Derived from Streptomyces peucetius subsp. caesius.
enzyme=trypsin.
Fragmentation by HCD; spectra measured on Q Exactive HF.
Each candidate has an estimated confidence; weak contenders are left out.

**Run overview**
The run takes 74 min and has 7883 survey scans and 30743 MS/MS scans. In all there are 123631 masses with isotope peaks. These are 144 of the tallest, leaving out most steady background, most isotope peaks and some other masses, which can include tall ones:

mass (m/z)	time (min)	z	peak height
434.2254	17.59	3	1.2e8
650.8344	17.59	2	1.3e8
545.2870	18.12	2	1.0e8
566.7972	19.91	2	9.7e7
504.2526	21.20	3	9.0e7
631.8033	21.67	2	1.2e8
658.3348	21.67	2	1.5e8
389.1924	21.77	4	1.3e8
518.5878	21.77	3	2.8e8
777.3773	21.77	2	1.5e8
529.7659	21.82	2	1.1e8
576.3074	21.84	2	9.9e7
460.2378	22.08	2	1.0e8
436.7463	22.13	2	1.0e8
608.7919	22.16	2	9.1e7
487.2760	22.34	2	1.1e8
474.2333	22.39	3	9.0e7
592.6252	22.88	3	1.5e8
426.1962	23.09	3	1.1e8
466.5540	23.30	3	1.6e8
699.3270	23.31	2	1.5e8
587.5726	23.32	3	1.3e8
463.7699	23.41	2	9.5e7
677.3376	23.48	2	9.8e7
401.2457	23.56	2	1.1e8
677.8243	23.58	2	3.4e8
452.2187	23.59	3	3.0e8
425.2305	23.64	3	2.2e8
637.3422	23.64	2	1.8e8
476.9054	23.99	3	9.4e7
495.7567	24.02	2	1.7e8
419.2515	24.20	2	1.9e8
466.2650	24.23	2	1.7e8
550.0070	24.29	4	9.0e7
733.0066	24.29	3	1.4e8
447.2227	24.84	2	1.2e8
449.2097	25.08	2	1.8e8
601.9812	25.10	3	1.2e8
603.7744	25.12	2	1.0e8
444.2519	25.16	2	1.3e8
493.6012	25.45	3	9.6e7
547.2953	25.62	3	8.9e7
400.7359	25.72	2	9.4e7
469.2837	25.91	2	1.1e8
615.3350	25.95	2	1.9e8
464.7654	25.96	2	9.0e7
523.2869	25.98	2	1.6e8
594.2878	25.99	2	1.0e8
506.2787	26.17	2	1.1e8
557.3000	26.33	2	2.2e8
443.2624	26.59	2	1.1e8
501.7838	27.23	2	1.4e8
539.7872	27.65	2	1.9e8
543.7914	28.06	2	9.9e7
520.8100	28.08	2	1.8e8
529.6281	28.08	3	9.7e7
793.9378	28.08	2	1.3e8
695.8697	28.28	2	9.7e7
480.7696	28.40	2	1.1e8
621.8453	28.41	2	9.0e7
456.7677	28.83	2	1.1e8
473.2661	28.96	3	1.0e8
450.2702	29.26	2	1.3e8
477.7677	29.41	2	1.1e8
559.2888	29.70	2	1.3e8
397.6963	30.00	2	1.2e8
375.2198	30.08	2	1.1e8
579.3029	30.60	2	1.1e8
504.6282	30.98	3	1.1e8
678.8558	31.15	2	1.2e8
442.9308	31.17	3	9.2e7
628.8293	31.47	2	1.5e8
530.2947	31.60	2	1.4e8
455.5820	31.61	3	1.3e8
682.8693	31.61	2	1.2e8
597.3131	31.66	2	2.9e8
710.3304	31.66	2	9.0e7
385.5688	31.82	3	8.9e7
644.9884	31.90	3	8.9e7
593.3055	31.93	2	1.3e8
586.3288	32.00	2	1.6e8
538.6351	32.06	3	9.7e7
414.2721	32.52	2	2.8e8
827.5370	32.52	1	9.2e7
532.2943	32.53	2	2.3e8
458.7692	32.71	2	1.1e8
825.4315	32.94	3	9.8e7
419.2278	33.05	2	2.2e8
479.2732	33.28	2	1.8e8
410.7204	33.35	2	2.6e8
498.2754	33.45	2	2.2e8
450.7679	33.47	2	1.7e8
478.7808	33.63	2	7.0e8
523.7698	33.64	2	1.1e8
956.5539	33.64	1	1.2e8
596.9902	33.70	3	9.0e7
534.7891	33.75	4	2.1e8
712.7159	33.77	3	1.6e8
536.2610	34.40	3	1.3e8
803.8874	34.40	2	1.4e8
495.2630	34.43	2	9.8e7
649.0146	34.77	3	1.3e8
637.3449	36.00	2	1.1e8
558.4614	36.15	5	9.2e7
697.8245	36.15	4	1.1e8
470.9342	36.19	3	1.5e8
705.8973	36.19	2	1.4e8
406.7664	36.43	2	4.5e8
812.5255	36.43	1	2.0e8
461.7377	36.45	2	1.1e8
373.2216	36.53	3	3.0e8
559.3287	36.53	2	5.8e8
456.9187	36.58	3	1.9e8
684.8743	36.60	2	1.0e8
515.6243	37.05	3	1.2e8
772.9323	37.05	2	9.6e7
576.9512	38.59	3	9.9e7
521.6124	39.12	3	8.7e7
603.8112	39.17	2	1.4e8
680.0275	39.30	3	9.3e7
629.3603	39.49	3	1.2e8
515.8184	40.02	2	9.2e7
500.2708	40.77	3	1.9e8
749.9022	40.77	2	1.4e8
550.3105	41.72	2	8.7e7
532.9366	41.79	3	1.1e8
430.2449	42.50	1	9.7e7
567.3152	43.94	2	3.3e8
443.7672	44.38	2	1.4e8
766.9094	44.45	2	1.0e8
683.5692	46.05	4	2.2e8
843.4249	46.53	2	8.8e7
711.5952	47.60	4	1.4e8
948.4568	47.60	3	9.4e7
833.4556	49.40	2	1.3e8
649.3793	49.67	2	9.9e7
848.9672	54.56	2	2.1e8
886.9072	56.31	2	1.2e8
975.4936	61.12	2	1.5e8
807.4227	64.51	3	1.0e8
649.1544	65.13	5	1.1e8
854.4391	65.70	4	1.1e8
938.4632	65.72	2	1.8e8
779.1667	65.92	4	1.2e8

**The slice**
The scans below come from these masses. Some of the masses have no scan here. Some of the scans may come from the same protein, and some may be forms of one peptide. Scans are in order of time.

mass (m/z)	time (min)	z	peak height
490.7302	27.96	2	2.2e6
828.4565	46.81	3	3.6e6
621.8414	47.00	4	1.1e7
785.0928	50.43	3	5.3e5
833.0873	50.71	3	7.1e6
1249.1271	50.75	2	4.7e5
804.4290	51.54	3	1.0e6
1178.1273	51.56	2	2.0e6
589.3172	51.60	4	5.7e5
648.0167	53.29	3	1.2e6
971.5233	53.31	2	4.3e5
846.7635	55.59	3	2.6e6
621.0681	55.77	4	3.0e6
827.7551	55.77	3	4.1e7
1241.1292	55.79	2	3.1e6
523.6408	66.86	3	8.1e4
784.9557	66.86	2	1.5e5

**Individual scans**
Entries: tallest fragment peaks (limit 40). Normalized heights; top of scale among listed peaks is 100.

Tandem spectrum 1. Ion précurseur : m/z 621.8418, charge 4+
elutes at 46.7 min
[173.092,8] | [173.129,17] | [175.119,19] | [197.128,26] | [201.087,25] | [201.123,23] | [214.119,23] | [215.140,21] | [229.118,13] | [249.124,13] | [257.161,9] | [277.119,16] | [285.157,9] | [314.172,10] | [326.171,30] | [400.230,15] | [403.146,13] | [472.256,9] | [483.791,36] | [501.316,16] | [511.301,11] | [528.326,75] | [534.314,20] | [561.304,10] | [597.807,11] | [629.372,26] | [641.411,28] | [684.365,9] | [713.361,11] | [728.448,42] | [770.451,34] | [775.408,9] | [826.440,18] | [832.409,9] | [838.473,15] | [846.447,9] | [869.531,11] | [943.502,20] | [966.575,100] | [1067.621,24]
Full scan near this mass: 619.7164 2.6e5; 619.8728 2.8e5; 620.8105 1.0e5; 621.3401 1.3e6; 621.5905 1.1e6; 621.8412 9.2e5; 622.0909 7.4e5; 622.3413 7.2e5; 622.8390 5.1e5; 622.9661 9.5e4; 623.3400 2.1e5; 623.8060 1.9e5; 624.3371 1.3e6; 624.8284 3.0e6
Assigned peaks: internal-EA-CO = 173.09, internal-PV = 197.13, internal-EA = 201.09, internal-VE-CO = 201.12, b3 = 214.12, internal-IT = 215.14, internal-VE = 229.12, internal-FE-CO = 249.12, a4 = 257.16, internal-FE = 277.12, b4 = 285.16, internal-AEI = 314.17, internal-PVE = 326.17, y8++ = 483.79, y4-NH3 = 511.30, y4 = 528.33, y9++ = 534.31, y5 = 641.41, b8 = 713.36, y6 = 770.45, b9 = 826.44, y8 = 966.58, y9 = 1067.62
Matches:
  AAAAQKN[Deamidated]GLFEAEITPVEIPQRK with an M+2 precursor	strong
Protein: Probable acetyl-CoA acetyltransferase (OGH68_25190, A0ABY6IBR1)

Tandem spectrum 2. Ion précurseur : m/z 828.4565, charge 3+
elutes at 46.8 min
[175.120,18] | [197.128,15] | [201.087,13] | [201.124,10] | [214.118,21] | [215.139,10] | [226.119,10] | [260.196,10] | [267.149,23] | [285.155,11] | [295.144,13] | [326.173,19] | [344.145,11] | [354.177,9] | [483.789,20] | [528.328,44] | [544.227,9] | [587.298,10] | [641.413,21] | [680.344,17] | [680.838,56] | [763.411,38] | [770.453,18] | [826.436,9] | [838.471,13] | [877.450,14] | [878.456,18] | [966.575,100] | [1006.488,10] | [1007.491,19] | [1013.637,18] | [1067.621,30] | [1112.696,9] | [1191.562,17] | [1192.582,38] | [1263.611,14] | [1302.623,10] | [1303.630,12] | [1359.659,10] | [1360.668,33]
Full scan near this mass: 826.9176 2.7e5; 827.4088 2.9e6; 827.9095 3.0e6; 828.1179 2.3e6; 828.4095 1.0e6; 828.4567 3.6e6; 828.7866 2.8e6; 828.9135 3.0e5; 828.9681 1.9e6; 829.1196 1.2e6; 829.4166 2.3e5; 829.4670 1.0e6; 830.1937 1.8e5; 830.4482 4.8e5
Assigned peaks: b3 = 214.12, b4-H2O = 267.15, b4 = 285.16, internal-PVE = 326.17, y8++ = 483.79, y4 = 528.33, b12++ = 587.30, y5 = 641.41, y6 = 770.45, b9 = 826.44, y8 = 966.58, y9 = 1067.62, b13 = 1302.62, b13 isotope = 1303.63
Matches:
  AAAAQKN[Deamidated]GLFEAEITPVEIPQRK with an M+1 precursor	strong
Protein: Probable acetyl-CoA acetyltransferase (OGH68_25190, A0ABY6IBR1)

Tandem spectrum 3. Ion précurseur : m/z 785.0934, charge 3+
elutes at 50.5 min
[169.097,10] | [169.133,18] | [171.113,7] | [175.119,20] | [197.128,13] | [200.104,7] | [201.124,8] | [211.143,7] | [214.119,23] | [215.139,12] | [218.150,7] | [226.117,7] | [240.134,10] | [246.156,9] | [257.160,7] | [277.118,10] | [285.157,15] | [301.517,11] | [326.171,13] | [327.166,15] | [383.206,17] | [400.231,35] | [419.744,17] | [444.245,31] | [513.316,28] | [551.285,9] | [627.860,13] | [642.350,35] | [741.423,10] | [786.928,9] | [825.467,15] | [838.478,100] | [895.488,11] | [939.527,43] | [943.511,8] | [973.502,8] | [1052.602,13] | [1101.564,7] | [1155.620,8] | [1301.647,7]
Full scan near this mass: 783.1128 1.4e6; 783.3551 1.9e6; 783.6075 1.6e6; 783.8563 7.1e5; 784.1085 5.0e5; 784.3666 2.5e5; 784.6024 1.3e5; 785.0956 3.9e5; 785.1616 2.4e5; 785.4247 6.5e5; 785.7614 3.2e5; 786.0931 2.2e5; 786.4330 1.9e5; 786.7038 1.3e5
Assigned peaks: internal-PV-CO = 169.13, internal-GL = 171.11, y1 = 175.12, internal-PV = 197.13, internal-AQ = 200.10, internal-IP = 211.14, b3 = 214.12, internal-IT = 215.14, internal-PQ = 226.12, y4++ = 257.16, internal-FE = 277.12, b4 = 285.16, internal-PVE = 326.17, y3-NH3 = 383.21, y3 = 400.23, y7++ = 419.74, y4 = 513.32, b11++ = 551.29, y5 = 642.35, y6 = 741.42, b9 = 825.47, y7 = 838.48, y8 = 939.53, y9 = 1052.60, b11 = 1101.56, b13 = 1301.65
Matches:
  AAAAQKNGLFEAEITPVEIPQR	moderate
  AAAAQKNGIFEAEITPVEIPQR	very weak
The I/L forms fit the peaks equally well.
Protein: Probable acetyl-CoA acetyltransferase (OGH68_25190, A0ABY6IBR1)

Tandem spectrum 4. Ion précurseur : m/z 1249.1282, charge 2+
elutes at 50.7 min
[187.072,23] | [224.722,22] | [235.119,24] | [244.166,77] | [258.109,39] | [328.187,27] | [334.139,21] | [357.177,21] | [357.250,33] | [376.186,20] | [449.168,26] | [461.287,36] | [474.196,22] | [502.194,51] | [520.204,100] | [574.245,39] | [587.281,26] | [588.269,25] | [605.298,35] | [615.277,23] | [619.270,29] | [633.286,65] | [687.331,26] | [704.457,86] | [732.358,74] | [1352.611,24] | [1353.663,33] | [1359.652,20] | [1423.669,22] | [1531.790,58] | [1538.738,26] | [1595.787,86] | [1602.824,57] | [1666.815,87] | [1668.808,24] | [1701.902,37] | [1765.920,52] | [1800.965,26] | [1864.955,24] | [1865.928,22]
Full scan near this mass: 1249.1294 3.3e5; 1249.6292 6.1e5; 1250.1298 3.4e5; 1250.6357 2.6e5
Assigned peaks: internal-GE = 187.07, internal-PH = 235.12, y2 = 244.17, b3 = 258.11, internal-DIV = 328.19, internal-GEF = 334.14, y3 = 357.25, internal-FDI = 376.19, internal-GEFD = 449.17, internal-PHLL = 461.29, b5-H2O = 502.19, b5 = 520.20, a6 = 605.30, b6-H2O = 615.28, b6 = 633.29, y6 = 704.46, b7 = 732.36, y12 = 1353.66, y15-CH4SO = 1531.79, y14 = 1538.74, y15 = 1595.79, y16-CH4SO = 1602.82, y16 = 1666.82, y17-CH4SO = 1701.90, y17 = 1765.92, y18-CH4SO = 1800.97, y18 = 1864.96
Matches:
  AGEFDIVVAGGQESM[Oxidation]TNAPHLLPK	strong
Protein: Probable acetyl-CoA acetyltransferase (OGH68_25190, A0ABY6IBR1)

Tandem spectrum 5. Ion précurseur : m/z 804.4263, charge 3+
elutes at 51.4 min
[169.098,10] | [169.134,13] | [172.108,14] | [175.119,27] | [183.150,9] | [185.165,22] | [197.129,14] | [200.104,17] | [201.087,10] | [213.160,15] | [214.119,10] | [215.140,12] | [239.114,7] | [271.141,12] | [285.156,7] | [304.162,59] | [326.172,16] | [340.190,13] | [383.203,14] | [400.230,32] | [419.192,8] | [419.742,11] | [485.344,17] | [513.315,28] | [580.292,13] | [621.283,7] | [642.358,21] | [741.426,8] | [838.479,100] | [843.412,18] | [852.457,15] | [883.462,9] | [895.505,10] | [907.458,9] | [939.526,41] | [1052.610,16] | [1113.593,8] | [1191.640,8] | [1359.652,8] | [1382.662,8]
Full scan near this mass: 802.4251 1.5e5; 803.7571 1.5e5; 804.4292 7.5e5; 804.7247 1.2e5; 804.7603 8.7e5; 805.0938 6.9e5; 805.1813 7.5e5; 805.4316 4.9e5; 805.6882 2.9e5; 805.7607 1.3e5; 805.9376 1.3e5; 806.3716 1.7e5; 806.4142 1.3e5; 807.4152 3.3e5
Assigned peaks: internal-PV-CO = 169.13, internal-AQ-CO = 172.11, y1 = 175.12, internal-PV = 197.13, internal-AQ = 200.10, internal-EA = 201.09, b3 = 214.12, internal-IT = 215.14, internal-AAQ = 271.14, b4 = 285.16, internal-PVE = 326.17, y3-NH3 = 383.20, y3 = 400.23, y7++ = 419.74, y4 = 513.32, b11++ = 580.29, y5 = 642.36, y6 = 741.43, y7 = 838.48, b9 = 883.46, y8 = 939.53, y9 = 1052.61, b13 = 1359.65
Matches:
  AAAAQK[Carboxymethyl]NGLFEAEITPVEIPQR	weak
  AAAAQK[Carboxymethyl]NGIFEAEITPVEIPQR	very weak
The I/L forms fit the peaks equally well.
Protein: Probable acetyl-CoA acetyltransferase (OGH68_25190, A0ABY6IBR1), if the peptide is right

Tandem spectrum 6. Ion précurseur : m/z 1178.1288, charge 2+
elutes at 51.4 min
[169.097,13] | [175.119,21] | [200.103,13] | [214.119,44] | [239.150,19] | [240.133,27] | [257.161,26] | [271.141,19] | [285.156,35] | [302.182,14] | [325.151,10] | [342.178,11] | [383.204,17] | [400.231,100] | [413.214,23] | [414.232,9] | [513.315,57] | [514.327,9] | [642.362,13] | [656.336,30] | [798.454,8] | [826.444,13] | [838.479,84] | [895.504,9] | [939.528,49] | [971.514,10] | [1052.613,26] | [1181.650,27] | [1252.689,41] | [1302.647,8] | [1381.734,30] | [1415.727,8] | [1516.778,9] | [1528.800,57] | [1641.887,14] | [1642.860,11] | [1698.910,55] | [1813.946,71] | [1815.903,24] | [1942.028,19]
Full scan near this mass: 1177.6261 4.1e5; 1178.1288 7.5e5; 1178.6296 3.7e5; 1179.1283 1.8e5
Assigned peaks: y1 = 175.12, internal-AQ = 200.10, b3 = 214.12, a4 = 257.16, internal-AAQ = 271.14, b4 = 285.16, internal-AAAQ = 342.18, y3-NH3 = 383.20, y3 = 400.23, b5 = 413.21, internal-KN[Deamidated]GL = 414.23, y4 = 513.32, y5 = 642.36, b7 = 656.34, b9 = 826.44, y7 = 838.48, y8 = 939.53, y17++ = 971.51, y9 = 1052.61, y10 = 1181.65, y11 = 1252.69, y12 = 1381.73, b14 = 1415.73, b15 = 1516.78, y13 = 1528.80, y14 = 1641.89, y15 = 1698.91, y16 = 1813.95, y17 = 1942.03
Matches:
  AAAAQKN[Deamidated]GLFEAEITPVEIPQR with an M+1 precursor	strong
Protein: Probable acetyl-CoA acetyltransferase (OGH68_25190, A0ABY6IBR1)

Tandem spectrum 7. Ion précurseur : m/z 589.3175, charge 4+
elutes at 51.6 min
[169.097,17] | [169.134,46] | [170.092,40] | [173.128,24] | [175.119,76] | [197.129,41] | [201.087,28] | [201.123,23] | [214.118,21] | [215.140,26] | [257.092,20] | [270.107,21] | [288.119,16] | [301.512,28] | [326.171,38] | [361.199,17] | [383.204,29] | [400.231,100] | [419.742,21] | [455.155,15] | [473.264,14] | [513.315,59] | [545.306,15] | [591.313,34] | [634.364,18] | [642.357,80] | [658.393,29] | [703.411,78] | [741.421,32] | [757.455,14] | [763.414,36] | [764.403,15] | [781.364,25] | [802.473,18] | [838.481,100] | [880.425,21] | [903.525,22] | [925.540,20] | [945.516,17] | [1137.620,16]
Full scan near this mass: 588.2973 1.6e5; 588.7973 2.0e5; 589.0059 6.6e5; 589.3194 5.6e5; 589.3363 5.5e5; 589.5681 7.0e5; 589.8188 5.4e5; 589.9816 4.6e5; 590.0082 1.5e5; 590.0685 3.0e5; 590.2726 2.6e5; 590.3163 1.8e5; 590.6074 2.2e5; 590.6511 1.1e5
Assigned peaks: y1 = 175.12, b3 = 214.12, internal-PVE = 326.17, y3-NH3 = 383.20, y3 = 400.23, y7++ = 419.74, y4 = 513.32, y5 = 642.36, y6 = 741.42, y7 = 838.48
Matches:
  AAAAQKN[Deamidated]GLFEAEITPVEIPQR	weak
  AAAAQKN[Deamidated]GIFEAEITPVEIPQR	very weak
The I/L forms fit the peaks equally well.
Protein: Probable acetyl-CoA acetyltransferase (OGH68_25190, A0ABY6IBR1), if the peptide is right

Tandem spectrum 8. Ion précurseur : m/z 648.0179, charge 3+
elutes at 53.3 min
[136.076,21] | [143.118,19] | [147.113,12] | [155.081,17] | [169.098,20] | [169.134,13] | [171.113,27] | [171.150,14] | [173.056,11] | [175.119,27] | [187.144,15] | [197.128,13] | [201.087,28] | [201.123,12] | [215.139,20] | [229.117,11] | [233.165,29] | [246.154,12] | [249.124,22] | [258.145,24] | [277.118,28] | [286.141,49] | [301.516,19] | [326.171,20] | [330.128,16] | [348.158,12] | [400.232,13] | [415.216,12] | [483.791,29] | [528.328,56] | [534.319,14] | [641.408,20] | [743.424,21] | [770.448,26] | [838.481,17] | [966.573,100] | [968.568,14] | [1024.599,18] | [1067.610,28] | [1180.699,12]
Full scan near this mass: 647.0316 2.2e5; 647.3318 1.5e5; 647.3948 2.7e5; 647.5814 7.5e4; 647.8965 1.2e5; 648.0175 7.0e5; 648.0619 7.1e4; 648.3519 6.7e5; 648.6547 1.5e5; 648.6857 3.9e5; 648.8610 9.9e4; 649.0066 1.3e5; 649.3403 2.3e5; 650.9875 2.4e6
Assigned peaks: internal-GL-CO = 143.12, y1 = 147.11, internal-PV-CO = 169.13, internal-GL = 171.11, b2 = 173.06, internal-IT-CO = 187.14, internal-PV = 197.13, internal-EA = 201.09, internal-VE-CO = 201.12, internal-IT = 215.14, internal-VE = 229.12, internal-FE-CO = 249.12, a3 = 258.15, internal-FE = 277.12, b3 = 286.14, internal-PVE = 326.17, internal-EAE = 330.13, internal-FEA = 348.16, internal-AEIT = 415.22, y8++ = 483.79, y4 = 528.33, y9++ = 534.32, y5 = 641.41, y6 = 770.45, y8 = 966.57, y9 = 1067.61, y10 = 1180.70
Matches:
  N[Deamidated]GLFEAEITPVEIPQRK	strong
Protein: Probable acetyl-CoA acetyltransferase (OGH68_25190, A0ABY6IBR1)

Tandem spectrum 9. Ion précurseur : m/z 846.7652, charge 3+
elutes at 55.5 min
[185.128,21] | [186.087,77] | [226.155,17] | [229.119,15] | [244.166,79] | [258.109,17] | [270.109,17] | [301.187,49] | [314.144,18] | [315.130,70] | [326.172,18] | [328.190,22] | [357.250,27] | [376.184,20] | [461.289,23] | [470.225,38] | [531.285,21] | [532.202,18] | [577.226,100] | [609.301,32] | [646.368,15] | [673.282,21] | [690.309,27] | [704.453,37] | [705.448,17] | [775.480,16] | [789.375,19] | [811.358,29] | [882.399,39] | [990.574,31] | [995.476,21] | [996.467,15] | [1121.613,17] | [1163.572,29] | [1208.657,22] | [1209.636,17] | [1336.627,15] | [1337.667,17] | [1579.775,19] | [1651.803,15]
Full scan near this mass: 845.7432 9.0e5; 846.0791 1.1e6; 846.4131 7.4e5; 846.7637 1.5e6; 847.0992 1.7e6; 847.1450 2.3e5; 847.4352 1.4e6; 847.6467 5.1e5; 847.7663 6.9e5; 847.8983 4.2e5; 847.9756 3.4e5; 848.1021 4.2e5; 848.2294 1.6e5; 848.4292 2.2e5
Relative to scan 4, this peptide measures about 41.03 Da heavier. Recurring here: that scan's y2, y3 and y6. Shifted by that mass: scan 4's y14 to 1579.78 (y15 here).
Assigned peaks: b2 = 186.09, y2-H2O = 226.16, internal-DI = 229.12, y2 = 244.17, internal-QE = 258.11, internal-AGGQ = 314.14, b3 = 315.13, y3 = 357.25, internal-FDI = 376.18, internal-PHLL = 461.29, b5 = 577.23, b6 = 690.31, y6 = 704.45, y7 = 775.48, b7 = 789.38, y9 = 990.57, y10 = 1121.61, y11 = 1208.66, y15 = 1579.78
Matches:
  [Carbamidomethyl]-AGEFDIVVAGGQESMTNAPHLLPK	moderate
Protein: Probable acetyl-CoA acetyltransferase (OGH68_25190, A0ABY6IBR1), if the peptide is right

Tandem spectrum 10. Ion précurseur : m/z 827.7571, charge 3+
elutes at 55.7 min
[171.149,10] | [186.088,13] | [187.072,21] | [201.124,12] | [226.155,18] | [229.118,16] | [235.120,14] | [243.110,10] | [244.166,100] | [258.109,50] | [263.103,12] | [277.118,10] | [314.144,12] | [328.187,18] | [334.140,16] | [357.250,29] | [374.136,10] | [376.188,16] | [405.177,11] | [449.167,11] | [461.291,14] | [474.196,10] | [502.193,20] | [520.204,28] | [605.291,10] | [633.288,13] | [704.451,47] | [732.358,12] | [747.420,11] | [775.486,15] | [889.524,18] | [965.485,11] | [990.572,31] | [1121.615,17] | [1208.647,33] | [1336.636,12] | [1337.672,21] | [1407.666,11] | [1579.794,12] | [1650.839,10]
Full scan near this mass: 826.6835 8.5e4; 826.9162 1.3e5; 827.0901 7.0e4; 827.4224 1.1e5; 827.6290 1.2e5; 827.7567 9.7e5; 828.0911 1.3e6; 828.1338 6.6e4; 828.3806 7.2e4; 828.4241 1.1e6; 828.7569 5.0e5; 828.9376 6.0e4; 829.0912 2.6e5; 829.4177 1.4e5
Compared with scan 4, the neutral mass is about 15.99 Da lighter. The peaks in common include that scan's b3, b5, b6, b7, y2, y3 and y6. Shifted by that mass: scan 4's y15 to 1579.79, y16 to 1650.84.
Assigned peaks: internal-GQ = 186.09, internal-GE = 187.07, internal-DI-CO = 201.12, y2-H2O = 226.16, internal-DI = 229.12, internal-PH = 235.12, internal-GGQ = 243.11, y2 = 244.17, b3 = 258.11, internal-FD = 263.10, internal-EF = 277.12, internal-AGGQ = 314.14, internal-DIV = 328.19, internal-GEF = 334.14, y3 = 357.25, internal-FDI = 376.19, b4 = 405.18, internal-GEFD = 449.17, internal-PHLL = 461.29, b5-H2O = 502.19, b5 = 520.20, a6 = 605.29, b6 = 633.29, y6 = 704.45, b7 = 732.36, y7 = 775.49, y8 = 889.52, y9 = 990.57, y10 = 1121.62, y11 = 1208.65, y15 = 1579.79, y16 = 1650.84
Matches:
  AGEFDIVVAGGQESMTNAPHLLPK	very strong
Protein: Probable acetyl-CoA acetyltransferase (OGH68_25190, A0ABY6IBR1)

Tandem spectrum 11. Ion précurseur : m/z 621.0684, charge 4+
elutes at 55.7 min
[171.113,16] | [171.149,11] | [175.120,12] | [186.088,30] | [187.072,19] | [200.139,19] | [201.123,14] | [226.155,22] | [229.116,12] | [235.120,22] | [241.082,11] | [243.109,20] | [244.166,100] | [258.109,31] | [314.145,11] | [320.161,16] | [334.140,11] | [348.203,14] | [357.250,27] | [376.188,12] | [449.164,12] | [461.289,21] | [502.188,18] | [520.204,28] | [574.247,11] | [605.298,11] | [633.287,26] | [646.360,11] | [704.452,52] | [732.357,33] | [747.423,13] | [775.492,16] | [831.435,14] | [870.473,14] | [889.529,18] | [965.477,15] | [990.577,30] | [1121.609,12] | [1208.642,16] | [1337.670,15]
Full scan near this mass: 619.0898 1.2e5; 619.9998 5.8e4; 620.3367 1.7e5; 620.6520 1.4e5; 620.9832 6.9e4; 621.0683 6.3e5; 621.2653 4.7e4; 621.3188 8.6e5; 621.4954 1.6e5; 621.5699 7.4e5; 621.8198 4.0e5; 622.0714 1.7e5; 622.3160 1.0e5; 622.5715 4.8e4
Same neutral mass as scan 10, at another charge and at about the same time. Shared peaks include that scan's y2, y3, y6, y7, y8, y9, y10 and y11.
Assigned peaks: internal-VA = 171.11, internal-GQ = 186.09, internal-GE = 187.07, y2-H2O = 226.16, internal-PH = 235.12, internal-GGQ = 243.11, y2 = 244.17, b3 = 258.11, internal-AGGQ = 314.15, internal-GEF = 334.14, internal-PHL = 348.20, y3 = 357.25, internal-FDI = 376.19, internal-GEFD = 449.16, internal-PHLL = 461.29, b5-H2O = 502.19, b5 = 520.20, a6 = 605.30, b6 = 633.29, y6 = 704.45, b7 = 732.36, y7 = 775.49, b8 = 831.44, y8 = 889.53, y9 = 990.58, y10 = 1121.61, y11 = 1208.64, y12 = 1337.67
Matches:
  AGEFDIVVAGGQESMTNAPHLLPK	very strong
Protein: Probable acetyl-CoA acetyltransferase (OGH68_25190, A0ABY6IBR1)

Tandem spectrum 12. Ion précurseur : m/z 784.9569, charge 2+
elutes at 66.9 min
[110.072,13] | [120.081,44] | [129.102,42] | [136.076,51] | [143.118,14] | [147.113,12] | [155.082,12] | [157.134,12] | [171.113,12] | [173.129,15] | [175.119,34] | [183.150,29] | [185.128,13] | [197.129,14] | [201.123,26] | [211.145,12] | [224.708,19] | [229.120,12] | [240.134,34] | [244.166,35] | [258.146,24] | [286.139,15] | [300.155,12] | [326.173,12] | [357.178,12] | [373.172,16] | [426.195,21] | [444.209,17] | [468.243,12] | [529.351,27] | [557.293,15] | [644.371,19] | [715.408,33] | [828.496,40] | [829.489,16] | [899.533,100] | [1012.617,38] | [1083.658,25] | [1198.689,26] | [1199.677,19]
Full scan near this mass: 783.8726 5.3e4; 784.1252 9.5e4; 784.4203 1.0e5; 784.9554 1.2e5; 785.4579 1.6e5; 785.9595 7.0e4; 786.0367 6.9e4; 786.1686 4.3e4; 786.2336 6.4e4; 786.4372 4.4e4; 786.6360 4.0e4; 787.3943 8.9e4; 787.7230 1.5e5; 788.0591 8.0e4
Assigned peaks: internal-GL-CO = 143.12, internal-AI-CO = 157.13, internal-GL = 171.11, a2 = 173.13, y1 = 175.12, internal-AI = 185.13, b2 = 201.12, internal-LD = 229.12, b3-H2O = 240.13, b3 = 258.15, internal-GLD = 286.14, internal-LDA = 300.16, internal-DQL = 357.18, internal-SGLD = 373.17, b5-H2O = 468.24, y4 = 529.35, b6 = 557.29, y5 = 644.37, y6 = 715.41, y7 = 828.50, y8 = 899.53, y9 = 1012.62, y10 = 1083.66, y11 = 1198.69
Matches:
  LSGLDAIALADQLIR	very strong
Protein: Probable acetyl-CoA acetyltransferase (OGH68_25190, A0ABY6IBR1)

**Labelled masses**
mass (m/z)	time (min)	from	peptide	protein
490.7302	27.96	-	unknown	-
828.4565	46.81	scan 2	AAAAQKN[Deamidated]GLFEAEITPVEIPQRK with an M+1 precursor	Probable acetyl-CoA acetyltransferase (A0ABY6IBR1)
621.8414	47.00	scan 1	AAAAQKN[Deamidated]GLFEAEITPVEIPQRK with an M+2 precursor	Probable acetyl-CoA acetyltransferase (A0ABY6IBR1)
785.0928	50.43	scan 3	AAAAQKNGLFEAEITPVEIPQR (I or L uncertain)	Probable acetyl-CoA acetyltransferase (A0ABY6IBR1)
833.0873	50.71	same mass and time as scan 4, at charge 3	AGEFDIVVAGGQESM[Oxidation]TNAPHLLPK	Probable acetyl-CoA acetyltransferase (A0ABY6IBR1)
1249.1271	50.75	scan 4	AGEFDIVVAGGQESM[Oxidation]TNAPHLLPK	Probable acetyl-CoA acetyltransferase (A0ABY6IBR1)
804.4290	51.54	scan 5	AAAAQK[Carboxymethyl]NGLFEAEITPVEIPQR (uncertain)	Probable acetyl-CoA acetyltransferase (A0ABY6IBR1), if the peptide is right
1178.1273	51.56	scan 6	AAAAQKN[Deamidated]GLFEAEITPVEIPQR with an M+1 precursor	Probable acetyl-CoA acetyltransferase (A0ABY6IBR1)
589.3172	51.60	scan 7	AAAAQKN[Deamidated]GLFEAEITPVEIPQR (uncertain)	Probable acetyl-CoA acetyltransferase (A0ABY6IBR1), if the peptide is right
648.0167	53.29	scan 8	N[Deamidated]GLFEAEITPVEIPQRK	Probable acetyl-CoA acetyltransferase (A0ABY6IBR1)
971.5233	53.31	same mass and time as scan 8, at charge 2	N[Deamidated]GLFEAEITPVEIPQRK	Probable acetyl-CoA acetyltransferase (A0ABY6IBR1)
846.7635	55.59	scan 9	[Carbamidomethyl]-AGEFDIVVAGGQESMTNAPHLLPK (uncertain)	Probable acetyl-CoA acetyltransferase (A0ABY6IBR1), if the peptide is right
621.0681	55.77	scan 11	AGEFDIVVAGGQESMTNAPHLLPK	Probable acetyl-CoA acetyltransferase (A0ABY6IBR1)
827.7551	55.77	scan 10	AGEFDIVVAGGQESMTNAPHLLPK	Probable acetyl-CoA acetyltransferase (A0ABY6IBR1)
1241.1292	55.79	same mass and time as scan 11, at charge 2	AGEFDIVVAGGQESMTNAPHLLPK	Probable acetyl-CoA acetyltransferase (A0ABY6IBR1)
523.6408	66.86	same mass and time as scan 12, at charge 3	LSGLDAIALADQLIR	Probable acetyl-CoA acetyltransferase (A0ABY6IBR1)
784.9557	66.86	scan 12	LSGLDAIALADQLIR	Probable acetyl-CoA acetyltransferase (A0ABY6IBR1)

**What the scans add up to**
- Scans 1, 2, 3, 4, 6, 8, 10, 11 and 12: 5 peptides of Probable acetyl-CoA acetyltransferase (OGH68_25190, A0ABY6IBR1). These scans cover residues 94-132 and 191-213 of its 400 residues. Scans 5, 7 and 9 may belong here too.